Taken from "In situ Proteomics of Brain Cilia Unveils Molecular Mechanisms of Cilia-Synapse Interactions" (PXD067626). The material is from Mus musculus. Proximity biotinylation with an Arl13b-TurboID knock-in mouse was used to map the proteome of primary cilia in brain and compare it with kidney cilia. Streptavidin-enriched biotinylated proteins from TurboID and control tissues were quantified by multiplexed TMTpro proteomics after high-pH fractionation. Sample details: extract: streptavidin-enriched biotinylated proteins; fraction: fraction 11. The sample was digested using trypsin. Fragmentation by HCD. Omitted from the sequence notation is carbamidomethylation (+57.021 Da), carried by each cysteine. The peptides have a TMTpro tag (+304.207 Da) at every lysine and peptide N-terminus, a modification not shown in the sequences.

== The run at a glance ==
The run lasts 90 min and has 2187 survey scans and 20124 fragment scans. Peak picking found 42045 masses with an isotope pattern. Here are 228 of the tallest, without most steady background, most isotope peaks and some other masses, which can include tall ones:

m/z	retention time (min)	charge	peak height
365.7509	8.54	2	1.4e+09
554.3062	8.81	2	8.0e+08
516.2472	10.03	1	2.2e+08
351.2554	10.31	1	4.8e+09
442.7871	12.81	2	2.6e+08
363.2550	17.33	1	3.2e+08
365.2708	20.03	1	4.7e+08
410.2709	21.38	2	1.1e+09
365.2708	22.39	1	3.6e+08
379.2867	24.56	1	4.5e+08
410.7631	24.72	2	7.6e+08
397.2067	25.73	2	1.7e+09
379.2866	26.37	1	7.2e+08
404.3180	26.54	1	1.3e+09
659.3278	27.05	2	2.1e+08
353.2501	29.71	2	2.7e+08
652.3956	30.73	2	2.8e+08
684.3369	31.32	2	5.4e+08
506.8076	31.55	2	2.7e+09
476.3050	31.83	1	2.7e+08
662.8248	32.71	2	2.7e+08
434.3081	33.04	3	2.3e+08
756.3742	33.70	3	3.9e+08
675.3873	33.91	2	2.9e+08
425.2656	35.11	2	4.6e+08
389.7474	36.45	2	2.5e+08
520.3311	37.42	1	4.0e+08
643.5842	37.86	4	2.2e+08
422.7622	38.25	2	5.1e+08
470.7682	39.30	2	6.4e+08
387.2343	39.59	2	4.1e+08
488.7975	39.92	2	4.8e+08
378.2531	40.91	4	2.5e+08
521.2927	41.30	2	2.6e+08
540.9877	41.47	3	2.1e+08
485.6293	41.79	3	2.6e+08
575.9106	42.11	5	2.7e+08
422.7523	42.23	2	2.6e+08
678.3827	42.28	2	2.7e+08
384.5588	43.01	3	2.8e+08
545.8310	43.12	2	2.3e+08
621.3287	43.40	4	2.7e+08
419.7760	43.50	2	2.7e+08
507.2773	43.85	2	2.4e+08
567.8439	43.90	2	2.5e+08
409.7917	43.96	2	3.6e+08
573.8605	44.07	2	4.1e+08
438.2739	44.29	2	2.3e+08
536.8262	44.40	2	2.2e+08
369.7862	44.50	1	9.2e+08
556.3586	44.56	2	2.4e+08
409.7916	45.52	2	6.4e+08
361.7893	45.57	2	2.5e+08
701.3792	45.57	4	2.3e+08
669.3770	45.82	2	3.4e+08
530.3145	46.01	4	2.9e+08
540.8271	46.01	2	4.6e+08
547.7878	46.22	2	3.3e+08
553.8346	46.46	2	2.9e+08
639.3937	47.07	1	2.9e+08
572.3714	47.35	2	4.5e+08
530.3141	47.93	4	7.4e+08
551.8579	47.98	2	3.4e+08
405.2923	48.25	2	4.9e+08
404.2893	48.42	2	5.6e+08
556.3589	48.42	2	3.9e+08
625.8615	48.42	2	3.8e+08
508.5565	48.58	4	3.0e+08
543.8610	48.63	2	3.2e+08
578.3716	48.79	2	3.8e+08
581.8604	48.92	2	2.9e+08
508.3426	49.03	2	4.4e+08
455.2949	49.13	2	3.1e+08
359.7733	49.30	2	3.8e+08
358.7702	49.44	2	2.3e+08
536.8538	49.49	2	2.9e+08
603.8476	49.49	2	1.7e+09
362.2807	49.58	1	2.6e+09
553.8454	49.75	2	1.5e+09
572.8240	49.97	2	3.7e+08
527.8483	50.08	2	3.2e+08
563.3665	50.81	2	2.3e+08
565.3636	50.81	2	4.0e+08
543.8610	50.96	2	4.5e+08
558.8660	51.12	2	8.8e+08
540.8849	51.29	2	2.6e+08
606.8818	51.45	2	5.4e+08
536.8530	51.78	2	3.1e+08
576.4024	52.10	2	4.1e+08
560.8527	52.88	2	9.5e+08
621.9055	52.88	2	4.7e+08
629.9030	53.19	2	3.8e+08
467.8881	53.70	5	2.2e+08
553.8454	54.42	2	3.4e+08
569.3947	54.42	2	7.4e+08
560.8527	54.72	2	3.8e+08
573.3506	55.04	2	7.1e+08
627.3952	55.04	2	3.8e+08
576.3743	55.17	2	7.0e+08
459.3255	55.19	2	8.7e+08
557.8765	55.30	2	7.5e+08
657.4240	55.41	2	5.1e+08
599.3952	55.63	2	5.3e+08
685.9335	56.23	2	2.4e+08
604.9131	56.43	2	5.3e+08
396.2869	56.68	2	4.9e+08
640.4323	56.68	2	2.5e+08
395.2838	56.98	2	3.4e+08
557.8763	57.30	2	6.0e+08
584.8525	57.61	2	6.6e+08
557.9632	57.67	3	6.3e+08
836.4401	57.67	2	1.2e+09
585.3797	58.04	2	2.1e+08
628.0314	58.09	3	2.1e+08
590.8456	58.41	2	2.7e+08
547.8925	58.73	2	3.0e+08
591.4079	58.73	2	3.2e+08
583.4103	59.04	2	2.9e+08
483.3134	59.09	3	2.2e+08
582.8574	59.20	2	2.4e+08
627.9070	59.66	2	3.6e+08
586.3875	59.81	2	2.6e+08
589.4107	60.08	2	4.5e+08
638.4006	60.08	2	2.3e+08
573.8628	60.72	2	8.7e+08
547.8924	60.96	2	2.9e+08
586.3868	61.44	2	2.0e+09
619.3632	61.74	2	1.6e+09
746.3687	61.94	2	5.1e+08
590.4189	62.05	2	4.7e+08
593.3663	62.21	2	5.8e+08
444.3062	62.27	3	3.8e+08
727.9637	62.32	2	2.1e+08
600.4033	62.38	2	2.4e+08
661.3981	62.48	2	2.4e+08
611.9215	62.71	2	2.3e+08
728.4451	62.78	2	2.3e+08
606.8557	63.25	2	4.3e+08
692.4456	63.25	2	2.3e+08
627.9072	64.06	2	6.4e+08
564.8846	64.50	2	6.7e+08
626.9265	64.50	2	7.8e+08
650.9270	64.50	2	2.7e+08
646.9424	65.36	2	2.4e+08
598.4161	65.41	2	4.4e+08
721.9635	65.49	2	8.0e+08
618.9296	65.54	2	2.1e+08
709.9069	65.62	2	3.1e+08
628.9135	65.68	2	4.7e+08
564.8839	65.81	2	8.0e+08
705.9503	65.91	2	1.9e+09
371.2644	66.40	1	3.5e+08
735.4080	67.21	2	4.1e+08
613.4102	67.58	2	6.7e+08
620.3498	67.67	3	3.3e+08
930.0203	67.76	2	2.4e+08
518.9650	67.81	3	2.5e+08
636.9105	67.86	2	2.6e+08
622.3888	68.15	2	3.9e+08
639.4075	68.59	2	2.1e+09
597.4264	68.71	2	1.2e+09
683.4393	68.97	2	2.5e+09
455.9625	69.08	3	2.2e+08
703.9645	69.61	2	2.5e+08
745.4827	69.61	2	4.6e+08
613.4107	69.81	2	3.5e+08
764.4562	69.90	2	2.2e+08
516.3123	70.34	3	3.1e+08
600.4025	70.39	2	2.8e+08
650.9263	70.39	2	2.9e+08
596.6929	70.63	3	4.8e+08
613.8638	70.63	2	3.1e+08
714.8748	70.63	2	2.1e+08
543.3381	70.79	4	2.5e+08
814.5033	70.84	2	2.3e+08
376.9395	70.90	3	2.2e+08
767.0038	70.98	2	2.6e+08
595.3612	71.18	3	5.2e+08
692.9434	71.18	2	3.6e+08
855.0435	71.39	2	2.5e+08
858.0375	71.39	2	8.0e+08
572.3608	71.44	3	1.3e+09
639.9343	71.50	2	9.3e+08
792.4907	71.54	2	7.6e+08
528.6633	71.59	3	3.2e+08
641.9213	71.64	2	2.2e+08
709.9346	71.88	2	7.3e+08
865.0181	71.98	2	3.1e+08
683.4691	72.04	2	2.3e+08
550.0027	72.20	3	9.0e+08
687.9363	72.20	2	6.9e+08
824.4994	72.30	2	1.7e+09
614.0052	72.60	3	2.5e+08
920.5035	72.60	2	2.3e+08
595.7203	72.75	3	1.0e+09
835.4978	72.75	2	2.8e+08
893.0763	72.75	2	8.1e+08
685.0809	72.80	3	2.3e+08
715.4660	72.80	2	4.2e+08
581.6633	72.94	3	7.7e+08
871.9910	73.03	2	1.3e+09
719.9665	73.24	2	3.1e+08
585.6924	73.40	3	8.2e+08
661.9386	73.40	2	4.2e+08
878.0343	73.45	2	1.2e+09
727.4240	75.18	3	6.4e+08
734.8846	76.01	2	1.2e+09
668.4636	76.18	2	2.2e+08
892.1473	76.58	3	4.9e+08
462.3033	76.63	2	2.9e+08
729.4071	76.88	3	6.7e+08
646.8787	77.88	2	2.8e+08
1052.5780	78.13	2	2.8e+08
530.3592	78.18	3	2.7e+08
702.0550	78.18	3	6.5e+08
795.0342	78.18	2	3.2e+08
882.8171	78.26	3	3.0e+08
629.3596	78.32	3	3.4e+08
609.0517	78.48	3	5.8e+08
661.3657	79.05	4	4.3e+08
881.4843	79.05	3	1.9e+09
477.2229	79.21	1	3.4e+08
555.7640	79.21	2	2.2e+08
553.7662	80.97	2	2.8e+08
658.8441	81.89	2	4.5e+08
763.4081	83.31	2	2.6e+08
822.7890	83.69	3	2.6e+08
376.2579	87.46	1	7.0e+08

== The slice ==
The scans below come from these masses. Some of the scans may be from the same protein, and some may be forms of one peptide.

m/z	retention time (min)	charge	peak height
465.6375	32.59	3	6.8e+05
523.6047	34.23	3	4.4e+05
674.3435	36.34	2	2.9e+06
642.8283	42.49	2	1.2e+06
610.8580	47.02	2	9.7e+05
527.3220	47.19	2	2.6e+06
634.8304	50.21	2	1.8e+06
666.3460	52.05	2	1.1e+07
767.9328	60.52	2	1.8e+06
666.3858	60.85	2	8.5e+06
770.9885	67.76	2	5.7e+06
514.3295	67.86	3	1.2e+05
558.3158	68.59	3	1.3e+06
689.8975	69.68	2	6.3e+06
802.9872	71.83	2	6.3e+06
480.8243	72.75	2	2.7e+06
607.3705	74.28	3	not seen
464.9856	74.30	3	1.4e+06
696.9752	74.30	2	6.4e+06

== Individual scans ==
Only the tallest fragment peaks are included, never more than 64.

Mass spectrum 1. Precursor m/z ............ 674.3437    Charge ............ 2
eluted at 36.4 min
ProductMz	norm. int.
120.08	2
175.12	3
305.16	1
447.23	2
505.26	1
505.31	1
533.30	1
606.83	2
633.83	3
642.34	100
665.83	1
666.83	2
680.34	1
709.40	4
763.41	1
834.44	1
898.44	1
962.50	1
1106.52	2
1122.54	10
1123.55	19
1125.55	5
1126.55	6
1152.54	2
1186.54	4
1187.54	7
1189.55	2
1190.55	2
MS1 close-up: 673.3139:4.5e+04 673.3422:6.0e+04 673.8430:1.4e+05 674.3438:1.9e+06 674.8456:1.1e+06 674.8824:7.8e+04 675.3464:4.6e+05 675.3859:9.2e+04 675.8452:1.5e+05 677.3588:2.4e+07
Proposed peptides:
1) NNM(ox)FAQFR: 0.90
Interpreted peaks: 120.08 [Imm-F]; 175.12 [y1]; 305.16 [y2-NH3]; 505.31 [a2]; 533.30 [b2]; 642.34 [precursor-CH4SO(2+)]; 665.83 [precursor-NH3(2+)]; 680.34 [b3]; 763.41 [b4-CH4SO]; 834.44 [b5-CH4SO]; 898.44 [b5]; 962.50 [b6-CH4SO]

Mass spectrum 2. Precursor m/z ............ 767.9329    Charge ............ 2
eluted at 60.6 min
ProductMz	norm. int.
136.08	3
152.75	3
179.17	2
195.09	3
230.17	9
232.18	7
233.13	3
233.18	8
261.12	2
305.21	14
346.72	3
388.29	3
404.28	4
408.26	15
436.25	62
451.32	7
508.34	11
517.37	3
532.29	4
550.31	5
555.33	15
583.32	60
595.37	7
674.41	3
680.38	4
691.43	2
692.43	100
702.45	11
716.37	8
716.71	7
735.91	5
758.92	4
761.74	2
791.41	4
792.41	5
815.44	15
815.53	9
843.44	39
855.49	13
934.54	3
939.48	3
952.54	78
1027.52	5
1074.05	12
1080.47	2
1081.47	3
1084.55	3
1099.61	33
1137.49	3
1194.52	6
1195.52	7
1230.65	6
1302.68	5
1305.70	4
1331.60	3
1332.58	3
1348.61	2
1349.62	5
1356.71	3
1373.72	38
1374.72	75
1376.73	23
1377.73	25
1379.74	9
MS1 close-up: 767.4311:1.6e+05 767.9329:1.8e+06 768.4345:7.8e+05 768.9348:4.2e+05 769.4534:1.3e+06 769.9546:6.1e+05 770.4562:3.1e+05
Proposed peptides:
1) MFPYPSGK: 0.99
Interpreted peaks: 136.08 [Imm-Y]; 233.13 [int(PY-CO)]; 261.12 [int(PY)]; 305.21 [tag ion]; 346.72 [y4(2+)]; 408.26 [a1]; 436.25 [b1]; 451.32 [y1]; 508.34 [y2]; 550.31 [y7(2+)]; 555.33 [a2]; 583.32 [b2]; 595.37 [y3]; 674.41 [y4-H2O]; 680.38 [b3]; 692.43 [y4]; 758.92 [precursor-H2O(2+)]; 815.44 [a4]; 843.44 [b4]; 855.49 [y5]; 934.54 [y6-H2O]; 952.54 [y6]; 1027.52 [b6]; 1084.55 [b7]; 1099.61 [y7]

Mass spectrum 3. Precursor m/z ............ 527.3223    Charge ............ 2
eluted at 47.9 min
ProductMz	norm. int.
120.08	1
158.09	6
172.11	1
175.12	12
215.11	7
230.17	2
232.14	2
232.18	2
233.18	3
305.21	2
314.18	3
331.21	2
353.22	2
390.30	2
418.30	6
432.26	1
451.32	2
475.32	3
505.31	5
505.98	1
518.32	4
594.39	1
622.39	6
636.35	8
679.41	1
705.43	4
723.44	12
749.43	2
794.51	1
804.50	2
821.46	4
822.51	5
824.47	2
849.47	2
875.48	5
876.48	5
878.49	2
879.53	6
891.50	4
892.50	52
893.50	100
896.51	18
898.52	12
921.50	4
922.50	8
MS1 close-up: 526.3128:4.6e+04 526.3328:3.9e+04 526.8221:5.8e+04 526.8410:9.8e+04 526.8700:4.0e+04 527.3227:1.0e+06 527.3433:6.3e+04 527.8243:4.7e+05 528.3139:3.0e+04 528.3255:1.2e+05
Proposed peptides:
1) LGFTVGR: 0.99
Interpreted peaks: 120.08 [Imm-F]; 158.09 [y1-NH3]; 175.12 [y1]; 215.11 [y2-NH3]; 232.14 [y2]; 305.21 [tag ion]; 314.18 [y3-NH3]; 331.21 [y3]; 390.30 [a1]; 418.30 [b1]; 432.26 [y4]; 475.32 [b2]; 518.32 [precursor-H2O(2+)]; 594.39 [a3]; 622.39 [b3]; 636.35 [y6]; 705.43 [b4-H2O]; 723.44 [b4]; 804.50 [b5-H2O]; 879.53 [b6]

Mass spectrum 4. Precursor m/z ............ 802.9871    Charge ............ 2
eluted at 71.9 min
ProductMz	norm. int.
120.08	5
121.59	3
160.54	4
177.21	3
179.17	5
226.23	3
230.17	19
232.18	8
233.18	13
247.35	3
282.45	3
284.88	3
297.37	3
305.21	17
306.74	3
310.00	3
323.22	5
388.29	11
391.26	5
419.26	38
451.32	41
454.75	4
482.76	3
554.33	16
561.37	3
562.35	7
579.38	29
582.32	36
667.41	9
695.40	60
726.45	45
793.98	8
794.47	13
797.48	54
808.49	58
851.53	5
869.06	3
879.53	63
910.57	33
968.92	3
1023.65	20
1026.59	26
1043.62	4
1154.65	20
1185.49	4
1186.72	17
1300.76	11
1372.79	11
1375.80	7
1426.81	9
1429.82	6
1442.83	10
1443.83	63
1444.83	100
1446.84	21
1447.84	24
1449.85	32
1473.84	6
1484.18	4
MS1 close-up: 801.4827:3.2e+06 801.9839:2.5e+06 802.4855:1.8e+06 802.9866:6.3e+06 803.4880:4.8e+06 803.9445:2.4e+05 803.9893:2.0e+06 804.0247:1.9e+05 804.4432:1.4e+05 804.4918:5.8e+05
Proposed peptides:
1) NYLLAFQK: 0.99
Interpreted peaks: 120.08 [Imm-F]; 305.21 [tag ion]; 391.26 [a1]; 419.26 [b1]; 451.32 [y1]; 554.33 [a2]; 561.37 [y2-H2O]; 562.35 [y2-NH3]; 579.38 [y2]; 582.32 [b2]; 667.41 [a3]; 695.40 [b3]; 726.45 [y3]; 793.98 [precursor-H2O(2+)]; 794.47 [precursor-NH3(2+)]; 797.48 [y4]; 808.49 [b4]; 851.53 [a5]; 879.53 [b5]; 910.57 [y5]; 1023.65 [y6]; 1026.59 [b6]; 1154.65 [b7]; 1186.72 [y7]

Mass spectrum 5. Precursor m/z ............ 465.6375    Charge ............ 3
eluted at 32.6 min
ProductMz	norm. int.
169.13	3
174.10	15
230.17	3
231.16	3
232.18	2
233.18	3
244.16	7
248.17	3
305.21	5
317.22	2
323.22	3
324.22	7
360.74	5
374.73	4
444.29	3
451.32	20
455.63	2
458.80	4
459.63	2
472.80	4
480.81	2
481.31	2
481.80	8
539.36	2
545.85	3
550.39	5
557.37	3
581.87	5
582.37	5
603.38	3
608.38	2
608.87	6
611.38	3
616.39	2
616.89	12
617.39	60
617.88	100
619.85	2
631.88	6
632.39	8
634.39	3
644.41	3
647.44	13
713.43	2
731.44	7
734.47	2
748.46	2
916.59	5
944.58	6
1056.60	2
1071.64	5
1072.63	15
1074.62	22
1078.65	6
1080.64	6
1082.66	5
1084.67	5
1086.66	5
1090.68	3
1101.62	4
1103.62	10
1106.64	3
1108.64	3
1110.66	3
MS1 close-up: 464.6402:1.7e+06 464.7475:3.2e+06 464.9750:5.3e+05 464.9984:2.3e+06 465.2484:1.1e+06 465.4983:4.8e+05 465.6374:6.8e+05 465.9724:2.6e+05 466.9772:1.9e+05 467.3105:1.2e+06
Proposed peptides:
1) RLSSPVK: 0.80
2) something else: 0.20
Interpreted peaks: 231.16 [b1(2+)]; 305.21 [tag ion]; 324.22 [y3(2+)]; 374.73 [b4(2+)]; 451.32 [y1]; 459.63 [precursor-H2O(3+)]; 472.80 [b6(2+)]; 550.39 [y2]; 557.37 [b2-NH3]; 644.41 [b3-NH3]; 647.44 [y3]; 731.44 [b4-NH3]; 734.47 [y4]; 748.46 [b4]; 916.59 [a6]; 944.58 [b6]

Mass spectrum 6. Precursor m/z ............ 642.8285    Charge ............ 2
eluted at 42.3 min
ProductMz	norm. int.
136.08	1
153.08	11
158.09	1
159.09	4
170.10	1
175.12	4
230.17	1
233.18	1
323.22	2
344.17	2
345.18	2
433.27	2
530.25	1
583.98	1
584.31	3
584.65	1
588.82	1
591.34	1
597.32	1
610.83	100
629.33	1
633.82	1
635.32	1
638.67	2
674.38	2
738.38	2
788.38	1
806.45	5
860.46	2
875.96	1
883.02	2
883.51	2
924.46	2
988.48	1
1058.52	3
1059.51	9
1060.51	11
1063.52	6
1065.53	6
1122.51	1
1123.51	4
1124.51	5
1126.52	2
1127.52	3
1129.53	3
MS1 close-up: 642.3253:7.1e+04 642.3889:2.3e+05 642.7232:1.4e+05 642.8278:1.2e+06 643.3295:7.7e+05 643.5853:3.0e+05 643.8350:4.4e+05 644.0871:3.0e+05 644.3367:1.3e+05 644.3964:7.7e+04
Proposed peptides:
1) QTGM(ox)WWR: 0.90
Interpreted peaks: 158.09 [y1-NH3]; 159.09 [Imm-W]; 175.12 [y1]; 344.17 [y2-NH3]; 433.27 [b1]; 530.25 [y3-NH3]; 591.34 [b3]; 610.83 [precursor-CH4SO(2+)]; 633.82 [precursor-H2O(2+)]; 674.38 [b4-CH4SO]; 738.38 [b4]; 788.38 [y6-CH4SO]; 860.46 [b5-CH4SO]; 924.46 [b5]

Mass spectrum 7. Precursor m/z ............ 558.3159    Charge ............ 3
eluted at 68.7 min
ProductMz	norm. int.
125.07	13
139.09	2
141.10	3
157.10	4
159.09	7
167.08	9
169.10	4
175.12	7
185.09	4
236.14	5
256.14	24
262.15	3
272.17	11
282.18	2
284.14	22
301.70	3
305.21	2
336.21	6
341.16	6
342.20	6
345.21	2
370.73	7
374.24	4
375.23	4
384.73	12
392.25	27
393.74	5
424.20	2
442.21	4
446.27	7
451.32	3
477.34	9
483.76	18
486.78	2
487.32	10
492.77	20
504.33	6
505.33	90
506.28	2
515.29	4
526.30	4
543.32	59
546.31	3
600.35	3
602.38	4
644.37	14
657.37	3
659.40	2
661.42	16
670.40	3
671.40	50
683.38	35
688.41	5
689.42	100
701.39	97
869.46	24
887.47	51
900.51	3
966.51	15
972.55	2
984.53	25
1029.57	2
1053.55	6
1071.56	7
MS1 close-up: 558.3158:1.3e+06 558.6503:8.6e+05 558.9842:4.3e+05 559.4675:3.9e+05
Proposed peptides:
1) SLPSPWGTPALSR: 0.99
Interpreted peaks: 141.10 [int(PA-CO)]; 157.10 [int(PS-CO)]; 159.09 [Imm-W]; 167.08 [int(PS-H2O)]; 169.10 [int(PA)]; 175.12 [y1]; 185.09 [int(PS)]; 256.14 [int(PW-CO)]; 262.15 [y2]; 272.17 [y5(2+)]; 282.18 [int(PAL)]; 284.14 [int(PW)]; 305.21 [tag ion]; 341.16 [int(PWG)]; 342.20 [y7-H2O(2+)]; 375.23 [y3]; 392.25 [b1]; 442.21 [int(PWGT)]; 446.27 [y4]; 477.34 [a2]; 483.76 [y9-H2O(2+)]; 487.32 [b2-H2O]; 492.77 [y9(2+)]; 505.33 [b2]; 526.30 [y5-NH3]; 543.32 [y5]; 602.38 [b3]; 644.37 [y6]; 661.42 [a4]; 671.40 [b4-H2O]; 683.38 [y7-H2O]; 689.42 [b4]; 701.39 [y7]; 869.46 [y8-H2O]; 887.47 [y8]; 966.51 [y9-H2O]; 972.55 [b6]; 984.53 [y9]; 1029.57 [b7]; 1053.55 [y10-H2O]; 1071.56 [y10]

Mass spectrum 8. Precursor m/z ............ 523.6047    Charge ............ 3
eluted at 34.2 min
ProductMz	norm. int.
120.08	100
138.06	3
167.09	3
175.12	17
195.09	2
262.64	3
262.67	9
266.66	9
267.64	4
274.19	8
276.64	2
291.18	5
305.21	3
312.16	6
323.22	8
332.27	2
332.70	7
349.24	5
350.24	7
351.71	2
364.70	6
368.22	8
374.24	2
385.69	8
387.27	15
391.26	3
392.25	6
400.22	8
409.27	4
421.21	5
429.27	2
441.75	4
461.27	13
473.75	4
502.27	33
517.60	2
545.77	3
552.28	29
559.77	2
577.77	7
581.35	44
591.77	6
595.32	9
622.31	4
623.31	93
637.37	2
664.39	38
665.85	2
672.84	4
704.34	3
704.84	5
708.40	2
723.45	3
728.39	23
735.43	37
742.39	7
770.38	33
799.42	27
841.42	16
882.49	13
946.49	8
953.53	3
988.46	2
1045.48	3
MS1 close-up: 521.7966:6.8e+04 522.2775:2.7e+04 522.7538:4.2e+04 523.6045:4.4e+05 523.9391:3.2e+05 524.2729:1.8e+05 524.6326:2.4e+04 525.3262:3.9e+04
Proposed peptides:
1) SCAFAM(ox)GHLVR: 0.99
Interpreted peaks: 120.08 [Imm-F]; 167.09 [int(GH-CO)]; 175.12 [y1]; 195.09 [int(GH)]; 262.67 [y4(2+)]; 274.19 [y2]; 291.18 [y5(2+)]; 305.21 [tag ion]; 332.70 [y6-CH4SO(2+)]; 364.70 [y6(2+)]; 368.22 [y7-CH4SO(2+)]; 387.27 [y3]; 392.25 [b1]; 400.22 [y7(2+)]; 441.75 [y8-CH4SO(2+)]; 473.75 [y8(2+)]; 502.27 [precursor-CH4SO(3+)]; 517.60 [precursor-H2O(3+)]; 552.28 [b2]; 581.35 [y5]; 591.77 [b8(2+)]; 595.32 [a3]; 623.31 [b3]; 664.39 [y6-CH4SO]; 728.39 [y6]; 735.43 [y7-CH4SO]; 742.39 [a4]; 770.38 [b4]; 799.42 [y7]; 841.42 [b5]; 882.49 [y8-CH4SO]; 946.49 [y8]; 953.53 [y9-CH4SO]; 988.46 [b6]; 1045.48 [b7]

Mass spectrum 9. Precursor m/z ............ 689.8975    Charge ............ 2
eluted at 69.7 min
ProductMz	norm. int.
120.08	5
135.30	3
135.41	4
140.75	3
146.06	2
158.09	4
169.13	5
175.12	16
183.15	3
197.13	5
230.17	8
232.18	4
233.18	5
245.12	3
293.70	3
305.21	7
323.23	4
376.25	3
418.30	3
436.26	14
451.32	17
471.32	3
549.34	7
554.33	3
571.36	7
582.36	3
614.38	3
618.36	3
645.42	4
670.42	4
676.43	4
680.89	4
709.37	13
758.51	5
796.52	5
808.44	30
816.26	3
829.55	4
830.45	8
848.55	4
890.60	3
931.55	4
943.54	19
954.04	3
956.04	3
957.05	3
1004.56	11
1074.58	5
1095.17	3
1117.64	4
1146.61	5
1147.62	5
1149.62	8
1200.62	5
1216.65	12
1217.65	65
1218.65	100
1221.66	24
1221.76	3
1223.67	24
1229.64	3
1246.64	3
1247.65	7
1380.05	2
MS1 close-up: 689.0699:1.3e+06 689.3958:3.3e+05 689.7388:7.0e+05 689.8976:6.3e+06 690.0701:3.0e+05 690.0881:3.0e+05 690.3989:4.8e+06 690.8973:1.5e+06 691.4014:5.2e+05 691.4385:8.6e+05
Proposed peptides:
1) MLCVPVISR: 0.99
Interpreted peaks: 158.09 [y1-NH3]; 175.12 [y1]; 245.12 [y2-NH3]; 305.21 [tag ion]; 436.26 [b1]; 549.34 [b2]; 554.33 [y5-NH3]; 571.36 [y5]; 670.42 [y6]; 680.89 [precursor-H2O(2+)]; 709.37 [b3]; 808.44 [b4]; 830.45 [y7]; 943.54 [y8]; 1004.56 [b6]; 1117.64 [b7]

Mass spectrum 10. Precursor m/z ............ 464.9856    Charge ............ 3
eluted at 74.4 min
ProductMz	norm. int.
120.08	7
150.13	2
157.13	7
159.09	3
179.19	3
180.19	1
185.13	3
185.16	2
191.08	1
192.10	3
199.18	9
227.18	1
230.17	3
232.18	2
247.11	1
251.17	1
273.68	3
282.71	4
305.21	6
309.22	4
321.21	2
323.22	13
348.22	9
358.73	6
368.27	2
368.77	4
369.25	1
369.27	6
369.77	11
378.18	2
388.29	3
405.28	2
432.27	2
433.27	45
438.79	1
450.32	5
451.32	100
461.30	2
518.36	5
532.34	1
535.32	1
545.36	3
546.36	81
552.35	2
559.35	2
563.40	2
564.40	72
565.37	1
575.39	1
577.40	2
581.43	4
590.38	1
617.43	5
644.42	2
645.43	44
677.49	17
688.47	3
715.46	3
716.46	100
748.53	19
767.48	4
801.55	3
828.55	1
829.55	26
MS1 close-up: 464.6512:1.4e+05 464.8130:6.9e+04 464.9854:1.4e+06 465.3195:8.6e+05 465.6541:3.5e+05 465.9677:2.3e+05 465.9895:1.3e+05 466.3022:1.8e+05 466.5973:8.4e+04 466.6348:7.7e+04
Proposed peptides:
1) QLVALLK: 0.98
Interpreted peaks: 157.13 [int(AL-CO)]; 185.13 [int(AL)]; 199.18 [int(LL-CO)]; 227.18 [int(LL)]; 282.71 [y2(2+)]; 305.21 [tag ion]; 405.28 [a1]; 433.27 [b1]; 451.32 [y1]; 518.36 [a2]; 546.36 [b2]; 564.40 [y2]; 617.43 [a3]; 645.43 [b3]; 677.49 [y3]; 688.47 [a4]; 716.46 [b4]; 748.53 [y4]; 801.55 [a5]; 829.55 [b5]

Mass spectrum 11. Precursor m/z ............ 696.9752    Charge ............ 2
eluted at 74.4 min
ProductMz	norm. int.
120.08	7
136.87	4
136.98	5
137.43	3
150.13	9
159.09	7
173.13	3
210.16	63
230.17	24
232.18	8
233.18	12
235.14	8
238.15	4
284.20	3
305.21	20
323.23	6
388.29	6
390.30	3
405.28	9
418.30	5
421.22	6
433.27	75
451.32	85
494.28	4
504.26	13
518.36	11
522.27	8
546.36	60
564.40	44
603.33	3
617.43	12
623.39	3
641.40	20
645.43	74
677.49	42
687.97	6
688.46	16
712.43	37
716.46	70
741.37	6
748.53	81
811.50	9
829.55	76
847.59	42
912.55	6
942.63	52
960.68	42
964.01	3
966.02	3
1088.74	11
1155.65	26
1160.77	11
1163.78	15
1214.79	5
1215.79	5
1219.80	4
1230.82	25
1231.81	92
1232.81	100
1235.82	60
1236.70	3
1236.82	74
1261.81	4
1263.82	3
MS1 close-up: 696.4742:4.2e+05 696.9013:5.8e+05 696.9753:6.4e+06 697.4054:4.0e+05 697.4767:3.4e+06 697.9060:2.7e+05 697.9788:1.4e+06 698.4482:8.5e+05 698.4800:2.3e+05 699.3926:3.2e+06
Same neutral mass as scan 10, in a different charge state and at about the same time. Recurring here: scan 10's b2, b3, b4, b5, y1, y2, y3 and y4.
Proposed peptides:
1) QLVALLK: 0.98
Interpreted peaks: 284.20 [int(LVA)]; 305.21 [tag ion]; 405.28 [a1]; 433.27 [b1]; 451.32 [y1]; 518.36 [a2]; 546.36 [b2]; 564.40 [y2]; 617.43 [a3]; 645.43 [b3]; 677.49 [y3]; 687.97 [precursor-H2O(2+)]; 688.46 [precursor-NH3(2+)]; 716.46 [b4]; 748.53 [y4]; 829.55 [b5]; 847.59 [y5]; 942.63 [b6]; 960.68 [y6]

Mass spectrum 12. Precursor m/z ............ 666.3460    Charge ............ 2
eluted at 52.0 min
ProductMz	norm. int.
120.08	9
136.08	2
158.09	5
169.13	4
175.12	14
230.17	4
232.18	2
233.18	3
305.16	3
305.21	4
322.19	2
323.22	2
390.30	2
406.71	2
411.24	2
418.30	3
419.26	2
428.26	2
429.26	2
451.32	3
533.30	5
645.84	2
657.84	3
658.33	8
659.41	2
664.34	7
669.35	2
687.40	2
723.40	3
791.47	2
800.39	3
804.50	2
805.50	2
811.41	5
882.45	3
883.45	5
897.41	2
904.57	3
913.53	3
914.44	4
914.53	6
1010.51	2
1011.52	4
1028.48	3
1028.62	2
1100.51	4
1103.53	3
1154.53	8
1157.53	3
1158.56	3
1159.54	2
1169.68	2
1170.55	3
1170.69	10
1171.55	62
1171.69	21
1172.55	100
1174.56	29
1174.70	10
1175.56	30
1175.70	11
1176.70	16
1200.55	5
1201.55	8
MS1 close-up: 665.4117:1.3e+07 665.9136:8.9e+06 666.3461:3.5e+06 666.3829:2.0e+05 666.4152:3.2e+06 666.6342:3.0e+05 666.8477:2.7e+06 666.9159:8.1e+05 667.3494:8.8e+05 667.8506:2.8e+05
Compared with scan 1, the neutral mass is about 16.00 Da lighter. Shared peaks include scan 1's b2 and y1. Shifted by that mass: scan 1's b3 to 664.34, b5 to 882.45.
Proposed peptides:
1) NNMFAQFR: 0.90
Interpreted peaks: 120.08 [Imm-F]; 158.09 [y1-NH3]; 175.12 [y1]; 305.16 [y2-NH3]; 305.21 [tag ion]; 322.19 [y2]; 419.26 [b1]; 533.30 [b2]; 664.34 [b3]; 811.41 [b4]; 882.45 [b5]; 1010.51 [b6]

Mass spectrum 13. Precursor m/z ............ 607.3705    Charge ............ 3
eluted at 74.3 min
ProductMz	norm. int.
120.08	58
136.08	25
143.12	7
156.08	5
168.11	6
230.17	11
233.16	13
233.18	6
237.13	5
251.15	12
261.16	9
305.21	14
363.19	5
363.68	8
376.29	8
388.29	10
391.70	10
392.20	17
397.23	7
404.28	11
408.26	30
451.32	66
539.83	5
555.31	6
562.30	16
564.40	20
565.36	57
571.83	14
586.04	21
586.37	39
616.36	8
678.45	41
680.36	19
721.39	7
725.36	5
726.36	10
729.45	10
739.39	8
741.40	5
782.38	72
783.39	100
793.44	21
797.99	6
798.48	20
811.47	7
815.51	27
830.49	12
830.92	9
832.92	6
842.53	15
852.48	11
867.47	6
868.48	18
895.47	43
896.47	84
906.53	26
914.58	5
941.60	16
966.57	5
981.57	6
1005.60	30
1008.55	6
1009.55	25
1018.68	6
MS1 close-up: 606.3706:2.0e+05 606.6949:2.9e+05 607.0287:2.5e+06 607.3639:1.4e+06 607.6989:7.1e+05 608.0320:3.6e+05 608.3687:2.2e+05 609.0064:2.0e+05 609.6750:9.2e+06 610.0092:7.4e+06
Proposed peptides:
1) VM(ox)ELLVHLNK: 0.99
Interpreted peaks: 305.21 [tag ion]; 376.29 [a1]; 404.28 [b1]; 408.26 [y4(2+)]; 451.32 [y1]; 565.36 [y2]; 571.83 [b7(2+)]; 586.04 [precursor-CH4SO(3+)]; 586.37 [precursor-CH4SO(3+) 13C]; 616.36 [b3-CH4SO]; 678.45 [y3]; 680.36 [b3]; 729.45 [b4-CH4SO]; 793.44 [b4]; 798.48 [y4-NH3]; 815.51 [y4]; 842.53 [b5-CH4SO]; 906.53 [b5]; 914.58 [y5]; 941.60 [b6-CH4SO]; 1005.60 [b6]

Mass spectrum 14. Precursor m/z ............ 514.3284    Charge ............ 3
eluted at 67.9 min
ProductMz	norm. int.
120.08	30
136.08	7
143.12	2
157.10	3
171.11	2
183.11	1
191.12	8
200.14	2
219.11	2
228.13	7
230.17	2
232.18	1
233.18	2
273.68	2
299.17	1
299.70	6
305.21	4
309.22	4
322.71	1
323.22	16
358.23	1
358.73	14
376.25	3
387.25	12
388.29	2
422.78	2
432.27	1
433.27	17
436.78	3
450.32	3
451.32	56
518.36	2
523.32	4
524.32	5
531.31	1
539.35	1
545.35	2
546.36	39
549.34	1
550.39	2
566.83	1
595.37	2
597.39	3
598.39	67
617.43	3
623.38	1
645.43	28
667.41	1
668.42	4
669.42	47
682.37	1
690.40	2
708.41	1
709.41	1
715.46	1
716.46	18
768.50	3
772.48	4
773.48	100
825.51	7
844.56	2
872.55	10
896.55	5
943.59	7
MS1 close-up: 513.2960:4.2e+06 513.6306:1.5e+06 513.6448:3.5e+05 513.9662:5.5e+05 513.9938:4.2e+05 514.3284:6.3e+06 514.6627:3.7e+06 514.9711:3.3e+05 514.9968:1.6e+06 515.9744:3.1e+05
Proposed peptides:
1) QLVAGVAFK: 0.99
Interpreted peaks: 120.08 [Imm-F]; 143.12 [int(VA-CO)]; 157.10 [int(GV)]; 171.11 [int(VA)]; 191.12 [int(AF-CO)]; 219.11 [int(AF)]; 228.13 [int(VAG)]; 299.17 [int(AGVA)]; 299.70 [y2(2+)]; 305.21 [tag ion]; 433.27 [b1]; 451.32 [y1]; 518.36 [a2]; 546.36 [b2]; 598.39 [y2]; 617.43 [a3]; 645.43 [b3]; 669.42 [y3]; 716.46 [b4]; 768.50 [y4]; 773.48 [b5]; 825.51 [y5]; 844.56 [a6]; 872.55 [b6]; 896.55 [y6]; 943.59 [b7]

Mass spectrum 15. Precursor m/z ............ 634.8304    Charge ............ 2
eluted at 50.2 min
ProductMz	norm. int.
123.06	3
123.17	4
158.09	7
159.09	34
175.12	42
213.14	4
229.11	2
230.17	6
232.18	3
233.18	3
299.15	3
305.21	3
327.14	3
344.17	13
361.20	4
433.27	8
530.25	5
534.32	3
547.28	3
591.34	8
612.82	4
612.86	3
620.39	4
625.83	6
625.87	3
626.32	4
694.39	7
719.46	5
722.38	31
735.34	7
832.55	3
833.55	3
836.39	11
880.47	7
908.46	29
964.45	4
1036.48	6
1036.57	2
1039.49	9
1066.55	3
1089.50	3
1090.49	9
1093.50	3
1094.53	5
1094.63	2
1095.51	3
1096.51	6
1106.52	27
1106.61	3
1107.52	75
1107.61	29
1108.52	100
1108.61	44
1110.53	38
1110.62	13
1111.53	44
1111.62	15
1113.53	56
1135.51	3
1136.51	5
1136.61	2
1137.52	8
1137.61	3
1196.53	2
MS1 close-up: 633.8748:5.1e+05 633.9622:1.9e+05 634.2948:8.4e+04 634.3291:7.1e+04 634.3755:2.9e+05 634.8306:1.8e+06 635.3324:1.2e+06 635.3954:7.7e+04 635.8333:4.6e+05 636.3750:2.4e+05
Relative to scan 6, this peptide measures about 16.00 Da lighter. Shared peaks include that scan's b1, b3 and y1. Shifted by that mass: scan 6's b4 to 722.38, b5 to 908.46.
Proposed peptides:
1) QTGMWWR: 0.99
Interpreted peaks: 158.09 [y1-NH3]; 159.09 [Imm-W]; 175.12 [y1]; 305.21 [tag ion]; 344.17 [y2-NH3]; 361.20 [y2]; 433.27 [b1]; 530.25 [y3-NH3]; 534.32 [b2]; 547.28 [y3]; 591.34 [b3]; 625.83 [precursor-H2O(2+)]; 626.32 [precursor-NH3(2+)]; 694.39 [a4]; 722.38 [b4]; 735.34 [y5]; 836.39 [y6]; 880.47 [a5]; 908.46 [b5]

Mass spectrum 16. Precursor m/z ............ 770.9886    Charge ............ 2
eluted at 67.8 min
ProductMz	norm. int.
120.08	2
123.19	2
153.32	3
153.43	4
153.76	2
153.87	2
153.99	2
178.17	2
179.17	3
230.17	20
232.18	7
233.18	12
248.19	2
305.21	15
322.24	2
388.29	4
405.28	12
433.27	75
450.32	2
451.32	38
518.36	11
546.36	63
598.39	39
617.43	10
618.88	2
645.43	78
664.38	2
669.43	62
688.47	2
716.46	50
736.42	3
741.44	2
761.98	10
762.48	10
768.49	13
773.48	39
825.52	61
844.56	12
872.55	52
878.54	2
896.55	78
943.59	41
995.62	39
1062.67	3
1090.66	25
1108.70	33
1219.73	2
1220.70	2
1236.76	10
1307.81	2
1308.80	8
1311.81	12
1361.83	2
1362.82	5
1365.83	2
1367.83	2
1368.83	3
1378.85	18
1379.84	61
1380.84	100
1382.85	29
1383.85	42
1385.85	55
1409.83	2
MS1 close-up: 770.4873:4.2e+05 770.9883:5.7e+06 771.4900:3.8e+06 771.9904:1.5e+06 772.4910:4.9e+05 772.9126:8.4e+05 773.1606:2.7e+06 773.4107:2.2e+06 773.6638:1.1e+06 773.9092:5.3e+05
Same neutral mass as scan 14, at another charge and at about the same time. Recurring here: that scan's b6, b7, y1, y2, y3, y4, y5 and y6.
Proposed peptides:
1) QLVAGVAFK: 0.99
Interpreted peaks: 120.08 [Imm-F]; 305.21 [tag ion]; 405.28 [a1]; 433.27 [b1]; 451.32 [y1]; 518.36 [a2]; 546.36 [b2]; 598.39 [y2]; 617.43 [a3]; 645.43 [b3]; 669.43 [y3]; 688.47 [a4]; 716.46 [b4]; 761.98 [precursor-H2O(2+)]; 762.48 [precursor-NH3(2+)]; 768.49 [y4]; 773.48 [b5]; 825.52 [y5]; 844.56 [a6]; 872.55 [b6]; 896.55 [y6]; 943.59 [b7]; 995.62 [y7]; 1062.67 [a8]; 1090.66 [b8]; 1108.70 [y8]

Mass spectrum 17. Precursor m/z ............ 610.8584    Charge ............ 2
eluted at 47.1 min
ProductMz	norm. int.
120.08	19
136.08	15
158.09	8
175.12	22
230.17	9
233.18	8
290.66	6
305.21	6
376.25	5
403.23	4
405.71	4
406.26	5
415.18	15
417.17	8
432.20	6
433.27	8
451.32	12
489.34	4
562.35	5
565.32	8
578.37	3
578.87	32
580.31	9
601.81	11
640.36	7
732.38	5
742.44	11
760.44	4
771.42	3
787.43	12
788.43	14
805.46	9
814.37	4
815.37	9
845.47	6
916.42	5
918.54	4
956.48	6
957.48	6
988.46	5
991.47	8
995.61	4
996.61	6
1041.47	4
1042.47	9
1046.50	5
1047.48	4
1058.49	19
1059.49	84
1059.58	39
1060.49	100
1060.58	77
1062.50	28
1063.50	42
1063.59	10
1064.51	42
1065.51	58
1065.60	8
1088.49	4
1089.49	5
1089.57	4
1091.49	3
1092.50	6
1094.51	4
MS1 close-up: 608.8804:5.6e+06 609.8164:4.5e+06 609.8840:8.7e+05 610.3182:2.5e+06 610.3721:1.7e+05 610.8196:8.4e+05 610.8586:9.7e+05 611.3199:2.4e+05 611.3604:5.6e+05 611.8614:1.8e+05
Proposed peptides:
1) ALMQGLAGR: 0.70
2) something else: 0.30
Interpreted peaks: 158.09 [y1-NH3]; 175.12 [y1]; 305.21 [tag ion]; 376.25 [b1]; 489.34 [b2]; 732.38 [y7]; 788.43 [b5-NH3]; 805.46 [b5]; 845.47 [y8]; 918.54 [b6]

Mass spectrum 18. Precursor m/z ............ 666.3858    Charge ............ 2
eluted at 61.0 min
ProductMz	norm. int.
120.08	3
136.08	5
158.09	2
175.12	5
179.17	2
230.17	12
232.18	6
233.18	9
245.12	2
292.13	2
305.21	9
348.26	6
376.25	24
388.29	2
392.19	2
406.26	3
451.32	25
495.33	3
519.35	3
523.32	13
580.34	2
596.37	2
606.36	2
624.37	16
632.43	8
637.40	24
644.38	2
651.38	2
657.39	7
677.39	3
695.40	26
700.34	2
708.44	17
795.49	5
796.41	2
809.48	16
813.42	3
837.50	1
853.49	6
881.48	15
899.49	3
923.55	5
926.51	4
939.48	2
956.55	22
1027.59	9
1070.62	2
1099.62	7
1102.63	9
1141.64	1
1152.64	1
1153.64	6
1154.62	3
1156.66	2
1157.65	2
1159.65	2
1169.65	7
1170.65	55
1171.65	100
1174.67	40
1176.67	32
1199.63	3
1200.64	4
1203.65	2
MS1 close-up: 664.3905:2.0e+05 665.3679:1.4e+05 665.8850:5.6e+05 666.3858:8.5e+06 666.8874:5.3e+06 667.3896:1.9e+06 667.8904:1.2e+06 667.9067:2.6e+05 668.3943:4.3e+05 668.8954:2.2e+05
Proposed peptides:
1) TILYQFSR: 0.90
Interpreted peaks: 120.08 [Imm-F]; 136.08 [Imm-Y]; 158.09 [y1-NH3]; 175.12 [y1]; 245.12 [y2-NH3]; 305.21 [tag ion]; 392.19 [y3-NH3]; 406.26 [b1]; 519.35 [b2]; 632.43 [b3]; 700.34 [y5]; 795.49 [b4]; 813.42 [y6]; 923.55 [b5]; 926.51 [y7]; 1070.62 [b6]; 1157.65 [b7]

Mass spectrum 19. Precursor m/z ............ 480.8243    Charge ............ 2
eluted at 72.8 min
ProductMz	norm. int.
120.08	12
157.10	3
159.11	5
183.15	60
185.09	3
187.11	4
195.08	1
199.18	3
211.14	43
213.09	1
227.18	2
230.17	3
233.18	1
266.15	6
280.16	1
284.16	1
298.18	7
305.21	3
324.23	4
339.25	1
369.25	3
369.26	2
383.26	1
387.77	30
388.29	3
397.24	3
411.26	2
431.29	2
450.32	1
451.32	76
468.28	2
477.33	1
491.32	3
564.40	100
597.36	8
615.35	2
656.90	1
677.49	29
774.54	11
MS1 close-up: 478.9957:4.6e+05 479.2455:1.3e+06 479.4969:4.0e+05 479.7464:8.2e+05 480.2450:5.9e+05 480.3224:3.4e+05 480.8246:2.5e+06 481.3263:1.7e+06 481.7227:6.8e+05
Proposed peptides: none found

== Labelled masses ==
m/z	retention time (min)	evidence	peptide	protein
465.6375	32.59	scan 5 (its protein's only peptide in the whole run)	RLSSPVK (uncertain)	Map7d2, if the peptide is right (rests on one peptide)
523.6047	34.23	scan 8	SCAFAM(ox)GHLVR	Ecpas
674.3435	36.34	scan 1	NNM(ox)FAQFR	Exoc6b
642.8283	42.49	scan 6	QTGM(ox)WWR	Slc25a25
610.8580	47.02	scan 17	ALMQGLAGR (uncertain)	Ecpas, if the peptide is right
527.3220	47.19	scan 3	LGFTVGR	Ecpas
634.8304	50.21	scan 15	QTGMWWR	Slc25a25
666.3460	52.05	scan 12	NNMFAQFR	Exoc6b
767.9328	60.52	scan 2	MFPYPSGK	Lars2
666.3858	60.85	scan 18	TILYQFSR	Wdfy3
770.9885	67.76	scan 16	QLVAGVAFK	Cct7
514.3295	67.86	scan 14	QLVAGVAFK	Cct7
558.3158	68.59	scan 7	SLPSPWGTPALSR	Wdfy3
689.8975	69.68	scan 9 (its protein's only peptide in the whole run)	MLCVPVISR	Pde2a (rests on one peptide)
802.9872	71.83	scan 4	NYLLAFQK	Wdfy3
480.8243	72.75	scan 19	not assigned	-
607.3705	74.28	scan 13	VM(ox)ELLVHLNK	Ecpas
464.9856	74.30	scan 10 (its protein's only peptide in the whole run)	QLVALLK	Epn2 (rests on one peptide)
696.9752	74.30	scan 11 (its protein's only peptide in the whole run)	QLVALLK	Epn2 (rests on one peptide)

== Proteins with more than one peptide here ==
- Scans 3, 8 and 13: 3 peptides of Proteasome adapter and scaffold protein ECM29 (Ecpas, Q6PDI5). These scans cover residues 52-61, 751-757 and 1414-1424 of its 1840 residues. Scan 17 may belong here too.
- Scans 4, 7 and 18: 3 peptides of WD repeat and FYVE domain-containing protein 3 (Wdfy3, Q6VNB8). These scans cover residues 796-808, 2098-2105 and 2620-2627 of its 3508 residues.